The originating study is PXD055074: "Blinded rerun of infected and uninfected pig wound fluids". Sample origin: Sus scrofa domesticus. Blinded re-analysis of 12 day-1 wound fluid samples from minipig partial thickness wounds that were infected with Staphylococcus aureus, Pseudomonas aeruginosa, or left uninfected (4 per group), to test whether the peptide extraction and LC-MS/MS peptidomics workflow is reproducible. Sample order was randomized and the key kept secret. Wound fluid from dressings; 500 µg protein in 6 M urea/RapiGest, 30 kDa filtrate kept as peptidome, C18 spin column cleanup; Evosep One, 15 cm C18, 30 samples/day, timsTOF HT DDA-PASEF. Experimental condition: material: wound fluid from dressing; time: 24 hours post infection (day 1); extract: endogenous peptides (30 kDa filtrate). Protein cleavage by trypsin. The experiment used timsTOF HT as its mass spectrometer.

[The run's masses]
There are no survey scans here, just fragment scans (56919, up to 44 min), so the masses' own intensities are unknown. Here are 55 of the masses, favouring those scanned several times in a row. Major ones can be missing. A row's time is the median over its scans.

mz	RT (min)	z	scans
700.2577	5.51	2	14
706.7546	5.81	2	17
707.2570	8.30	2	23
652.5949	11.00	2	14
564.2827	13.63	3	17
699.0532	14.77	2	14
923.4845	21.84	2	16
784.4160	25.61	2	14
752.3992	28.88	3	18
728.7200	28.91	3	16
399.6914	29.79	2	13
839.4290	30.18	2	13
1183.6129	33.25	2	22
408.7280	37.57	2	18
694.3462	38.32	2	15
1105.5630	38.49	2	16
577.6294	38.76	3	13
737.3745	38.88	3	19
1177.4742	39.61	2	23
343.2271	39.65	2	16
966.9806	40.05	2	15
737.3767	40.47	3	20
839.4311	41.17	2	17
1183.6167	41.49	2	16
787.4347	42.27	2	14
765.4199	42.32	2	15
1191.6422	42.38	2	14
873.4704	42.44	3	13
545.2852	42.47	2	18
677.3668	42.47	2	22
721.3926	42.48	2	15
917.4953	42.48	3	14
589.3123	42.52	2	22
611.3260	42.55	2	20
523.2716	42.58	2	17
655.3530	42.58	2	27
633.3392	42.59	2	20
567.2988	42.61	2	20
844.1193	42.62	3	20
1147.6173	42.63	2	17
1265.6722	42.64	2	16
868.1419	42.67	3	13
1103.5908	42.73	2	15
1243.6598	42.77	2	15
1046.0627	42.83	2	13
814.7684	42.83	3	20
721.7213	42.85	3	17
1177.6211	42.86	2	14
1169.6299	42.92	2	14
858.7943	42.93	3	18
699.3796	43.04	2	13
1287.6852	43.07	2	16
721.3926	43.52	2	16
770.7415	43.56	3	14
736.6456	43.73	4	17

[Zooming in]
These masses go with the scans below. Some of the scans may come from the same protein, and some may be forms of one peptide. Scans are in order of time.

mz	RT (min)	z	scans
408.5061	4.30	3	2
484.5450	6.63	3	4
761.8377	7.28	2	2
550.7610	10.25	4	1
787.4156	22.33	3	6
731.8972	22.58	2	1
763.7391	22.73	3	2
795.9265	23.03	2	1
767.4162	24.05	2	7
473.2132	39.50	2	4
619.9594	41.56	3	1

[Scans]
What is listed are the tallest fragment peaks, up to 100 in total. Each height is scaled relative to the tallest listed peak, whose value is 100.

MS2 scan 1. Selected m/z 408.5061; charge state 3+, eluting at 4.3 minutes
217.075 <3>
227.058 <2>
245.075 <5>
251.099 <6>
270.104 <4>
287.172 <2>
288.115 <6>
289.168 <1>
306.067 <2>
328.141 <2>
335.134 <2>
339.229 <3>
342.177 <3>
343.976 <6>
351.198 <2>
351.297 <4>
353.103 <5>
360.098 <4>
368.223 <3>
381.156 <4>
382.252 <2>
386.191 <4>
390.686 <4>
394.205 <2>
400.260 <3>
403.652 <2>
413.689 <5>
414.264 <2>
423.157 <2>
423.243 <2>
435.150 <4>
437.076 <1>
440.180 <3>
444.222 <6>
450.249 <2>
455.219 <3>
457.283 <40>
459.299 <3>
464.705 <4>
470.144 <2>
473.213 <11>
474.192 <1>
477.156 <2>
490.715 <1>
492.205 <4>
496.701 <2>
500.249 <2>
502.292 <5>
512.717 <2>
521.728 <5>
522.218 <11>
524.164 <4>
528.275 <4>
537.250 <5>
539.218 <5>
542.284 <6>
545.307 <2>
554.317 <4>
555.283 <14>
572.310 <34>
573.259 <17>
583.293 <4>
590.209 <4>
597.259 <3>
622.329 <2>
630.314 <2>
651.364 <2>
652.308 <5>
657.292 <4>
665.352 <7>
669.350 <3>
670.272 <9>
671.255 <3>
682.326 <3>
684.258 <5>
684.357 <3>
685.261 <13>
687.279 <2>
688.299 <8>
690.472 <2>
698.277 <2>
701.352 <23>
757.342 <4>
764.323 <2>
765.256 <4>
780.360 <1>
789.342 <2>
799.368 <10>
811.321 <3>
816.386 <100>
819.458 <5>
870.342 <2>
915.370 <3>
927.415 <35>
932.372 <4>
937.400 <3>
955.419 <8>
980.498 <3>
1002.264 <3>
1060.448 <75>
Marked peaks: DE internal (245.075) | a2 (251.099) | y6-H2O^2 (342.177) | DED internal (360.098) | y3-H2O (382.252) | y3 (400.260) | y4 (457.283) | y8-NH3^2 (464.705) | y8^2 (473.213) | y9-H2O^2 (521.728) | y9-NH3^2 (522.218) | y5-NH3 (555.283) | y5 (572.310) | y6 (701.352) | y7 (816.386) | y8-H2O (927.415) | y9 (1060.448)
Call: YDEDEDGRPK [99%]

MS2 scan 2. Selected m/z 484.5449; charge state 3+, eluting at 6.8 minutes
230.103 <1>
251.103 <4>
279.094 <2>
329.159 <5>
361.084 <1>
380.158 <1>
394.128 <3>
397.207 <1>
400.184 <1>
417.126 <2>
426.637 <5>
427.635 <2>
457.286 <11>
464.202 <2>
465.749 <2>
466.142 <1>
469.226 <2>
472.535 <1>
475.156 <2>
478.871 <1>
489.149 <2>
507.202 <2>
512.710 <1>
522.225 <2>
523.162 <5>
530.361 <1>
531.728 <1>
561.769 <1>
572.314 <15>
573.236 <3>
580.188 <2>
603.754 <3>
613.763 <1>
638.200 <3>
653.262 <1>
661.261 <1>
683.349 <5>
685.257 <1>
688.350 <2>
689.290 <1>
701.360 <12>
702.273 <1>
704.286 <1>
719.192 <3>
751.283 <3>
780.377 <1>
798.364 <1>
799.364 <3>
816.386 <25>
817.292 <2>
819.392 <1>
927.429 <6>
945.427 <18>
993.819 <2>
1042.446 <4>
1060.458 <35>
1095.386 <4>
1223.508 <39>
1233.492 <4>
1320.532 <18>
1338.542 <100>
Compared with scan 1, the neutral mass is about 228.12 Da heavier. The peaks in common include scan 1's y4, y5, y6, y7 and y9.
Marked peaks: DGR internal (329.159) | y7-NH3^2 (400.184) | DEDG internal (417.126) | y4 (457.286) | parent-NH3^3 (478.871) | DEDE internal (489.149) | b4 (507.202) | y9-NH3^2 (522.225) | y5 (572.314) | y10-NH3^2 (603.754) | b11^2 (653.262) | y11-NH3^2 (661.261) | y6-H2O (683.349) | y6 (701.360) | b6 (751.283) | y7-H2O (798.364) | y7-NH3 (799.364) | y7 (816.386) | y8-H2O (927.429) | y8 (945.427) | y9-H2O (1042.446) | y9 (1060.458) | y10 (1223.508) | y11-H2O (1320.532) | y11 (1338.542)
Call: IDYDEDEDGRPK [99%]

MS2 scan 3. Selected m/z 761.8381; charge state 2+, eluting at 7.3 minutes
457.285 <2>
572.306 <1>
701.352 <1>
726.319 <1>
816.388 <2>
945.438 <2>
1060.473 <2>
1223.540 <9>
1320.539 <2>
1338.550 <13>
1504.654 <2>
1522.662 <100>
Against scan 2, this peptide measures about 71.05 Da heavier. The peaks in common include that scan's y4, y5, y6, y7, y8, y9 and y11.
Marked peaks: y4 (457.285) | y5 (572.306) | y6 (701.352) | y12^2 (726.319) | y7 (816.388) | y8 (945.438) | y9 (1060.473) | y10 (1223.540) | y11-H2O (1320.539) | y11 (1338.550) | parent (1522.662)
Call: AIDYDEDEDGRPK [99%]

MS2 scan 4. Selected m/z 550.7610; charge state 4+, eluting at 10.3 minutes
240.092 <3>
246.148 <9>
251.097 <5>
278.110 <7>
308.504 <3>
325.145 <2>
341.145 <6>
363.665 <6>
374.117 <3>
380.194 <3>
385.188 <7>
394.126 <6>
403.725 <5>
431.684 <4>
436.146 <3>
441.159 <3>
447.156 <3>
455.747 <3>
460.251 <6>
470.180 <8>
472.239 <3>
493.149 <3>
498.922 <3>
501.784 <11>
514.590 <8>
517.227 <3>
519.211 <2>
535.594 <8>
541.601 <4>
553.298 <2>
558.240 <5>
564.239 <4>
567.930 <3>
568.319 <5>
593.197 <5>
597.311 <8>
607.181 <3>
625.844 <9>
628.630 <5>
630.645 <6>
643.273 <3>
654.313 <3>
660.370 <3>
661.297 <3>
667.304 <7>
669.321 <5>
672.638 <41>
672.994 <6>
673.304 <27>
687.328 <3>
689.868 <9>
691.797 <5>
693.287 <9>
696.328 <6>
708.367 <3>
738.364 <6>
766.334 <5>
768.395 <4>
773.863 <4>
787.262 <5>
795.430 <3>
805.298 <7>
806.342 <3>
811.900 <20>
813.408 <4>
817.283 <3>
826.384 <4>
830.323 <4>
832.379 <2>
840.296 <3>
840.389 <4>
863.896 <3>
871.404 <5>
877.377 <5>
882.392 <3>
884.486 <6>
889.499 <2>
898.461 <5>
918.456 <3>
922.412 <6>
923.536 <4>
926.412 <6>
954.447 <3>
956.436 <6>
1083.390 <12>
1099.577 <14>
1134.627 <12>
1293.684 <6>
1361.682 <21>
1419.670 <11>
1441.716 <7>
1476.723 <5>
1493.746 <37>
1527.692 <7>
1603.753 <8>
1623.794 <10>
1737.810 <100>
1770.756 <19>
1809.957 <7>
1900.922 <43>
Marked peaks: EDE internal (374.117) | DYD internal (394.126) | y4 (460.251) | y14^3 (541.601) | y5 (597.311) | y17^3 (672.638) | y12^2 (689.868) | y13-H2O^2 (738.364) | y14^2 (811.900) | y12-NH3 (1361.682) | y13-NH3 (1476.723) | y13 (1493.746) | y15 (1737.810)
Call: AIDYDEDEDGRPKVHVDAR [80%]

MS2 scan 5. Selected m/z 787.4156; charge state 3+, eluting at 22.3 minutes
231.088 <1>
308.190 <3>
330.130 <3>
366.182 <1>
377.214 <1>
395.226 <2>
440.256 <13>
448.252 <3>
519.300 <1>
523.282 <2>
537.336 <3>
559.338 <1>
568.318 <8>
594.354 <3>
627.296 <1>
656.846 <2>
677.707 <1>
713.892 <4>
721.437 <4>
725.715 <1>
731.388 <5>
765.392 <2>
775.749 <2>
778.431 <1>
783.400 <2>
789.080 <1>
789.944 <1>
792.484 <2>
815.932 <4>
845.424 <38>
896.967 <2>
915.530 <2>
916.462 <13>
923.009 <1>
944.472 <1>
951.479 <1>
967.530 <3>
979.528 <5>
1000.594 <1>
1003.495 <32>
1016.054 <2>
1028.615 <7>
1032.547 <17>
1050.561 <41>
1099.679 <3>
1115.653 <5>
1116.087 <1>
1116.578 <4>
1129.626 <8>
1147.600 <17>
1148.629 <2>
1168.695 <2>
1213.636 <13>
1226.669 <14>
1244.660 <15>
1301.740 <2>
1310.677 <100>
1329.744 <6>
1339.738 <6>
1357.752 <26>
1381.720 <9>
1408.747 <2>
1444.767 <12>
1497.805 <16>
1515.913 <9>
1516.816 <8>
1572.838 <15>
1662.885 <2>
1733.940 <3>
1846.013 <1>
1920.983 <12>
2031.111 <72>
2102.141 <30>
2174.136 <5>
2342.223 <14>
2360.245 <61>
Marked peaks: b3 (330.130) | PPIS internal (395.226) | y4 (440.256) | y5 (568.318) | b6 (627.296) | y20^3 (677.707) | b14-H2O^2 (713.892) | y6 (731.388) | b7-H2O (765.392) | b7 (783.400) | y8 (845.424) | b18^2 (896.967) | y9 (916.462) | y19^2 (967.530) | b9 (979.528) | y10 (1003.495) | y20^2 (1016.054) | b10-H2O (1032.547) | b10 (1050.561) | y22^2 (1116.087) | y11 (1116.578) | b11 (1147.600) | y12 (1213.636) | b12-H2O (1226.669) | b12 (1244.660) | y13 (1310.677) | a13 (1329.744) | b13-H2O (1339.738) | b13 (1357.752) | y14 (1381.720) | b14 (1444.767) | b15-H2O (1497.805) | b16 (1572.838) | y17 (1733.940) | b19 (1920.983) | y20 (2031.111) | y21 (2102.141) | b21 (2174.136) | parent (2360.245)
Call: EEAPSLRPVAPPISAGGYQPRPA [99%]

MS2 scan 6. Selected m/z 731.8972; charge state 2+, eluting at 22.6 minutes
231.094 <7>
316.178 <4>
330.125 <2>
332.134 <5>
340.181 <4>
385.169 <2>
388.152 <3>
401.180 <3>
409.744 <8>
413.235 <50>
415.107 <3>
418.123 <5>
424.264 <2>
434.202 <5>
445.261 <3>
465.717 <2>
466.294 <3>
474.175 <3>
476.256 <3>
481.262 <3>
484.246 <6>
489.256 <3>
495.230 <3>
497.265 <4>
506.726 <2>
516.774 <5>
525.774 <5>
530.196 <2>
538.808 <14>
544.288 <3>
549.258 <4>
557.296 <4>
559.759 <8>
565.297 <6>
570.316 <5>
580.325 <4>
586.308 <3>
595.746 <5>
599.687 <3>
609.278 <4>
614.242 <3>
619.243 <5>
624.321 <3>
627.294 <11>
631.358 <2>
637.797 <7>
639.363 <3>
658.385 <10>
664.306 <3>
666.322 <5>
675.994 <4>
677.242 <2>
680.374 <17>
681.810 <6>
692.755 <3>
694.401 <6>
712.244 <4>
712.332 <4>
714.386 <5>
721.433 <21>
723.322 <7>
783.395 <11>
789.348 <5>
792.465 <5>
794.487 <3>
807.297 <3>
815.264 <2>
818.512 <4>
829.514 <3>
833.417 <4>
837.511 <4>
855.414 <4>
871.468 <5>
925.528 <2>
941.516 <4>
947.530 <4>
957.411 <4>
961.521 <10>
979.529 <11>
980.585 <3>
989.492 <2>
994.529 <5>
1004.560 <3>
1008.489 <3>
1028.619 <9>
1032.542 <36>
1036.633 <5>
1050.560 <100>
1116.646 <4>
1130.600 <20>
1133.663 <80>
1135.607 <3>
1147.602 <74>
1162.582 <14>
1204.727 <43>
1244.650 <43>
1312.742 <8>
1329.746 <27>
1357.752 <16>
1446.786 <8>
Against scan 5, the neutral mass is about 897.45 Da lighter. Shared peaks include that scan's b3, b6, b7, b9, b10, b11, b12 and b13. Shifted by that mass: that scan's y13 to 413.235 (y4 here), y20 to 1133.663 (y11 here).
Marked peaks: a2 (231.094) | b3 (330.125) | EAPS internal (385.169) | y8-H2O^2 (409.744) | y4 (413.235) | RPVA internal (424.264) | y9-H2O^2 (466.294) | b9-H2O^2 (481.262) | b10-H2O^2 (516.774) | b10^2 (525.774) | b11-H2O^2 (565.297) | b6-H2O (609.278) | b6 (627.294) | y13-H2O^2 (658.385) | b7 (783.395) | b9-H2O (961.521) | b9 (979.529) | b10-H2O (1032.542) | y10 (1036.633) | b10 (1050.560) | y11-NH3 (1116.646) | b11-NH3 (1130.600) | y11 (1133.663) | b11 (1147.602) | y12 (1204.727) | b12 (1244.650) | a13 (1329.746) | b13 (1357.752)
Call: EEAPSLRPVAPPIS [99%]

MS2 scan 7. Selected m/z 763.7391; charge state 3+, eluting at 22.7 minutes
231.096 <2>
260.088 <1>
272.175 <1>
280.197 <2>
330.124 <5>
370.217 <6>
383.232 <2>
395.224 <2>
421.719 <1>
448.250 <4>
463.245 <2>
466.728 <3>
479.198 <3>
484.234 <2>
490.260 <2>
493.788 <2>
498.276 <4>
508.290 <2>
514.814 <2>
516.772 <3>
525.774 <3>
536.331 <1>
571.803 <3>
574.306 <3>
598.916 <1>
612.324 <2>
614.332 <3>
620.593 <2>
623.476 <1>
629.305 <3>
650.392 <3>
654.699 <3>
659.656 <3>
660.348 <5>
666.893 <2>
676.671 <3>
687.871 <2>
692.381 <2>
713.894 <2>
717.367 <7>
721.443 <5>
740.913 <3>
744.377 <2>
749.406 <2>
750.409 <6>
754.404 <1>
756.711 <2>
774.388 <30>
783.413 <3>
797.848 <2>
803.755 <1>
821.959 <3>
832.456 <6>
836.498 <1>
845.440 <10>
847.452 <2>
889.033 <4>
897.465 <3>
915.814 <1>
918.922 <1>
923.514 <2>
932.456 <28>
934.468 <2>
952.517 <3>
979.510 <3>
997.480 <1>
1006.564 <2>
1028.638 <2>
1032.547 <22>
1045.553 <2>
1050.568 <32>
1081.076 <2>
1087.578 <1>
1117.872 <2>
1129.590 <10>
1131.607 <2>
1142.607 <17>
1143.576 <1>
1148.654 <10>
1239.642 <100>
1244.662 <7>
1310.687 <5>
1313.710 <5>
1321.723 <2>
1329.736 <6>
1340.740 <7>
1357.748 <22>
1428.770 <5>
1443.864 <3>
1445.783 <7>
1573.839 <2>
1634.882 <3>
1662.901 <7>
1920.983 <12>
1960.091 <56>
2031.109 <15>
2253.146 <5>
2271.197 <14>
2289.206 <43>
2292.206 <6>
Compared with scan 5, this peptide measures about 71.03 Da lighter. The peaks in common include that scan's b3, b7, b9, b10, b12, b13 and b19. Moved by the same mass: that scan's y6 to 660.348 (y5 here), y8 to 774.388 (y7 here), y9 to 845.440 (y8 here), y10 to 932.456 (y9 here), y11 to 1045.553 (y10 here).
Marked peaks: a2 (231.096) | y2 (272.175) | b3 (330.124) | y9^2 (466.728) | b9^2 (490.260) | b10-H2O^2 (516.772) | b10^2 (525.774) | y11^2 (571.803) | b11^2 (574.306) | b12-NH3^2 (614.332) | y5 (660.348) | b14-H2O^2 (713.894) | y6 (717.367) | b15-H2O^2 (749.406) | y7 (774.388) | b7 (783.413) | y8 (845.440) | y18-NH3^2 (923.514) | y9 (932.456) | b9 (979.510) | b10-H2O (1032.547) | y10 (1045.553) | b10 (1050.568) | b21^2 (1087.578) | b11-H2O (1129.590) | y11 (1142.607) | y12 (1239.642) | b12 (1244.662) | y13 (1310.687) | b13-NH3 (1340.740) | b13 (1357.748) | y16 (1662.901) | b19 (1920.983) | y19 (1960.091) | y20 (2031.109) | parent (2289.206)
Call: EEAPSLRPVAPPISAGGYQPRP [99%]

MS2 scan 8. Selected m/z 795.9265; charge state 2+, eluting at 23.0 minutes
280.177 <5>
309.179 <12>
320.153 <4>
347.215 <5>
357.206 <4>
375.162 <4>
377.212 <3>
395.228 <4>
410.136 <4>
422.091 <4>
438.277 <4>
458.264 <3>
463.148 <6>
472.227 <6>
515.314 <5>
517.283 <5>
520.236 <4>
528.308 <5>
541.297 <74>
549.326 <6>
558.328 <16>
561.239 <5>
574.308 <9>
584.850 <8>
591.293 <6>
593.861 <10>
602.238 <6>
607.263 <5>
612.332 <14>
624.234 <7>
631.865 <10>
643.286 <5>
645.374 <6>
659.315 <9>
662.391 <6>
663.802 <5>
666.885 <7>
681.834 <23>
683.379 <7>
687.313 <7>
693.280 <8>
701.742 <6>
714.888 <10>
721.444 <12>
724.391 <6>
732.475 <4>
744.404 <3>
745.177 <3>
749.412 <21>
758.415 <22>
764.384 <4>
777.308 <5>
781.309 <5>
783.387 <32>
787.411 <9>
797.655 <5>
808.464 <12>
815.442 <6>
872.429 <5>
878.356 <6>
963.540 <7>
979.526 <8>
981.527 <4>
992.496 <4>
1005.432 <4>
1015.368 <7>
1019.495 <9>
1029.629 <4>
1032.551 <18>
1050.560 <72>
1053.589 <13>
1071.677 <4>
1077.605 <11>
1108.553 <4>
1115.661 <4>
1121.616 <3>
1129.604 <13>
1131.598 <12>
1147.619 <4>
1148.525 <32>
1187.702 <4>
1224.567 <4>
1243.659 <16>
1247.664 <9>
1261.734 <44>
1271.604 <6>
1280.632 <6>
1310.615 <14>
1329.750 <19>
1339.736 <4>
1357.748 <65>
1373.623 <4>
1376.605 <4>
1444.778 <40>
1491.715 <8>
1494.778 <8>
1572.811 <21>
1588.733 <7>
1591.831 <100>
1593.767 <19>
Compared with scan 6, the neutral mass is about 128.06 Da heavier. The peaks in common include scan 6's b7, b9, b10, b11 and b13. Shifted by that mass: that scan's y4 to 541.297 (y6 here), y11 to 1261.734 (y13 here).
Marked peaks: PPIS internal (395.228) | y6 (541.297) | b11^2 (574.308) | y7 (612.332) | y14^2 (666.885) | b15-H2O^2 (749.412) | b15^2 (758.415) | b7 (783.387) | parent-NH3^2 (787.411) | y9 (808.464) | b9 (979.526) | b10-H2O (1032.551) | b10 (1050.560) | b11-H2O (1129.604) | b11 (1147.619) | y13 (1261.734) | a13 (1329.750) | b13-H2O (1339.736) | b13 (1357.748) | b14 (1444.778)
Call: EEAPSLRPVAPPISAG [99%]

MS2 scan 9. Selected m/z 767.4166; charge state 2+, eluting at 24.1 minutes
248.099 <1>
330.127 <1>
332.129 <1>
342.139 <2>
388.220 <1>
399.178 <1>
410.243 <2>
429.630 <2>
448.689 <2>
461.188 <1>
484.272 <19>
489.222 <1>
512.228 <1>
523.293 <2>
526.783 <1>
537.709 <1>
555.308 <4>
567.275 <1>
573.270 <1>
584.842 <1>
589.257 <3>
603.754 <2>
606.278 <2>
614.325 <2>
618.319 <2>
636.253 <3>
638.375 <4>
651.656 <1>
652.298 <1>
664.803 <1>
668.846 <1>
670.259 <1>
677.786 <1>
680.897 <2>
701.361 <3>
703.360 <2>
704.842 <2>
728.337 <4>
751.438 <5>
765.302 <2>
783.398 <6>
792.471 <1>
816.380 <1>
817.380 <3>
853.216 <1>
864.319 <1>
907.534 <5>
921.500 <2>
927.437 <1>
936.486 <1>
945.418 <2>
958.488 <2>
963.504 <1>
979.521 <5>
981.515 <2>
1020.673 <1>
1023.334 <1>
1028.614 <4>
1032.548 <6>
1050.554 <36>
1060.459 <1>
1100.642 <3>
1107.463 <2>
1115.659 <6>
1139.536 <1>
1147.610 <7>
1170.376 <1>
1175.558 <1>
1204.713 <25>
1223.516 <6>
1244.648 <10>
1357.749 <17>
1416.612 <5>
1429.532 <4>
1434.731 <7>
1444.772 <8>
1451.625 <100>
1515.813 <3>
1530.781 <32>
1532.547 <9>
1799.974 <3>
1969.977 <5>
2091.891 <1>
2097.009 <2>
Compared with scan 8, this peptide measures about 57.02 Da lighter. The peaks in common include that scan's b7, b9, b10, b11, b13 and b14. Shifted by that mass, divided by the ion's charge: that scan's y6 to 484.272 (y5 here), y7 to 555.308 (y6 here), y9 to 751.438 (y8 here), y13 to 1204.713 (y12 here), y14^2 to 638.375 (y13^2 here).
Marked peaks: b3 (330.127) | y5 (484.272) | y6 (555.308) | b12-NH3^2 (614.325) | y13^2 (638.375) | y8 (751.438) | b7 (783.398) | y9 (907.534) | b9 (979.521) | b10-H2O (1032.548) | b10 (1050.554) | b11 (1147.610) | y12 (1204.713) | b12 (1244.648) | b13 (1357.749) | b14 (1444.772)
Call: EEAPSLRPVAPPISA [99%]

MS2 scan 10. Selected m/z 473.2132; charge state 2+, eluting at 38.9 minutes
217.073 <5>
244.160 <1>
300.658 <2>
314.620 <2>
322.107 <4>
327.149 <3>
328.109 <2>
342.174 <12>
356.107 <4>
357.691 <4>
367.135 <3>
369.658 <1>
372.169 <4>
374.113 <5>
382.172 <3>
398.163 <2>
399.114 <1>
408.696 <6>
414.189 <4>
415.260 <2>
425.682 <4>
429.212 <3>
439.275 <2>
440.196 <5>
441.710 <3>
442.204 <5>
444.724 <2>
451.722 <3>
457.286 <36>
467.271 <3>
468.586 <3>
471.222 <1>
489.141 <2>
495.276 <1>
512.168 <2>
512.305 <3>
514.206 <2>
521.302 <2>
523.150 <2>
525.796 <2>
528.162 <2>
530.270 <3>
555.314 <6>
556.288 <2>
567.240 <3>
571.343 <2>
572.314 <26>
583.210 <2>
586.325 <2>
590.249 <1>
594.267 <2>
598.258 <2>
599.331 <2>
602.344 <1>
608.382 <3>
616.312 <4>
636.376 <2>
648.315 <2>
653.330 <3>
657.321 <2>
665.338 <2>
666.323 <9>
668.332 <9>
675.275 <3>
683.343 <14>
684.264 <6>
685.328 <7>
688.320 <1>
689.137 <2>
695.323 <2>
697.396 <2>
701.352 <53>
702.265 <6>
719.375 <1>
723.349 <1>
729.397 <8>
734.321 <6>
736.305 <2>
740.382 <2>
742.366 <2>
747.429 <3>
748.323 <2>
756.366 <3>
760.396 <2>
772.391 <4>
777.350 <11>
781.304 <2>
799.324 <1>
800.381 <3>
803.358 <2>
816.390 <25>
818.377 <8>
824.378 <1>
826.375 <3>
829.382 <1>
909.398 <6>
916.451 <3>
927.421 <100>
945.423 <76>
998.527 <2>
Relative to scan 1, this peptide measures about 278.08 Da lighter. Recurring here: that scan's y4, y5, y6 and y7.
Marked peaks: y6-H2O^2 (342.174) | b3-H2O (356.107) | b3 (374.113) | y7^2 (408.696) | y4-H2O (439.275) | y4 (457.286) | b4 (489.141) | b5-H2O (528.162) | y5 (572.314) | y6-H2O (683.343) | b6-H2O (684.264) | y6 (701.352) | b6 (702.265) | b7-H2O (781.304) | b7 (799.324) | y7 (816.390) | parent (945.423)
Call: EDEDGRPK [99%]

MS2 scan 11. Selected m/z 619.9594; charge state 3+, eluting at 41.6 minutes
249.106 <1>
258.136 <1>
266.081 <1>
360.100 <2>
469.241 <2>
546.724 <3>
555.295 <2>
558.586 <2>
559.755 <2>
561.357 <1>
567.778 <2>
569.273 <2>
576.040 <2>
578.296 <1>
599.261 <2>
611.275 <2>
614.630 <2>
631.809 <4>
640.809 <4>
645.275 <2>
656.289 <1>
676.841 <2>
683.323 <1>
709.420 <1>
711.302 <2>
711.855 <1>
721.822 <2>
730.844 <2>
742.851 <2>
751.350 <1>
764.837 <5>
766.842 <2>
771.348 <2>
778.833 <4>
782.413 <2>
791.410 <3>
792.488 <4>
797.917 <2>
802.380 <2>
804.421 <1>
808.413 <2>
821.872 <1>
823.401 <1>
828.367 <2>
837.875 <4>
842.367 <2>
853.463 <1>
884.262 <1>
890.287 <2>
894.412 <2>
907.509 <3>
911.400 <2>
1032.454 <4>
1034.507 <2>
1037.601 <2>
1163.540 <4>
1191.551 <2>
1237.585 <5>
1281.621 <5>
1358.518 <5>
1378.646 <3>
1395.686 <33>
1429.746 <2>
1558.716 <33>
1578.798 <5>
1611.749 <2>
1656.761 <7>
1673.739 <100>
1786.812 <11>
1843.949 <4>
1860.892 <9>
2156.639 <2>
Marked peaks: y14^3 (558.586) | y10-NH3^2 (567.778) | y11-H2O^2 (631.809) | y11^2 (640.809) | y13-NH3^2 (771.348) | y7 (792.488) | b14^2 (802.380) | y14-H2O^2 (828.367) | y8 (907.509) | y12-NH3 (1378.646) | y13 (1558.716) | y14 (1673.739) | y15 (1786.812)
Call: AIDYDEDEDGRPKVHV [45%]

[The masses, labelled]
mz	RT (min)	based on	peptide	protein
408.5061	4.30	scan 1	YDEDEDGRPK	Fibrinogen beta chain (A0A480TMT6)
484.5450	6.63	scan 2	IDYDEDEDGRPK	Fibrinogen beta chain (A0A480TMT6)
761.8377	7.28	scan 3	AIDYDEDEDGRPK	Fibrinogen beta chain (A0A480TMT6)
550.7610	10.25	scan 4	AIDYDEDEDGRPKVHVDAR (uncertain)	Fibrinogen beta chain (A0A480TMT6), if the peptide is right
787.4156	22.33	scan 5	EEAPSLRPVAPPISAGGYQPRPA	Fibrinogen beta chain (A0A480TMT6)
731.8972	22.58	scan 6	EEAPSLRPVAPPIS	Fibrinogen beta chain (A0A480TMT6)
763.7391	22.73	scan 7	EEAPSLRPVAPPISAGGYQPRP	Fibrinogen beta chain (A0A480TMT6)
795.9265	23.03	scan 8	EEAPSLRPVAPPISAG	Fibrinogen beta chain (A0A480TMT6)
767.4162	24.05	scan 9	EEAPSLRPVAPPISA	Fibrinogen beta chain (A0A480TMT6)
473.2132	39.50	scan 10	EDEDGRPK	Fibrinogen beta chain (A0A480TMT6)
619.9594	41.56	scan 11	AIDYDEDEDGRPKVHV (only a guess)	Fibrinogen beta chain (A0A480TMT6), if the peptide is right

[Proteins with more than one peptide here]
- Scans 1, 2, 3, 5, 6, 7, 8, 9 and 10: 9 peptides of Fibrinogen beta chain (A0A480TMT6). These scans cover residues 30-42 and 58-80 of its 495 residues. Scans 4 and 11 may belong here too.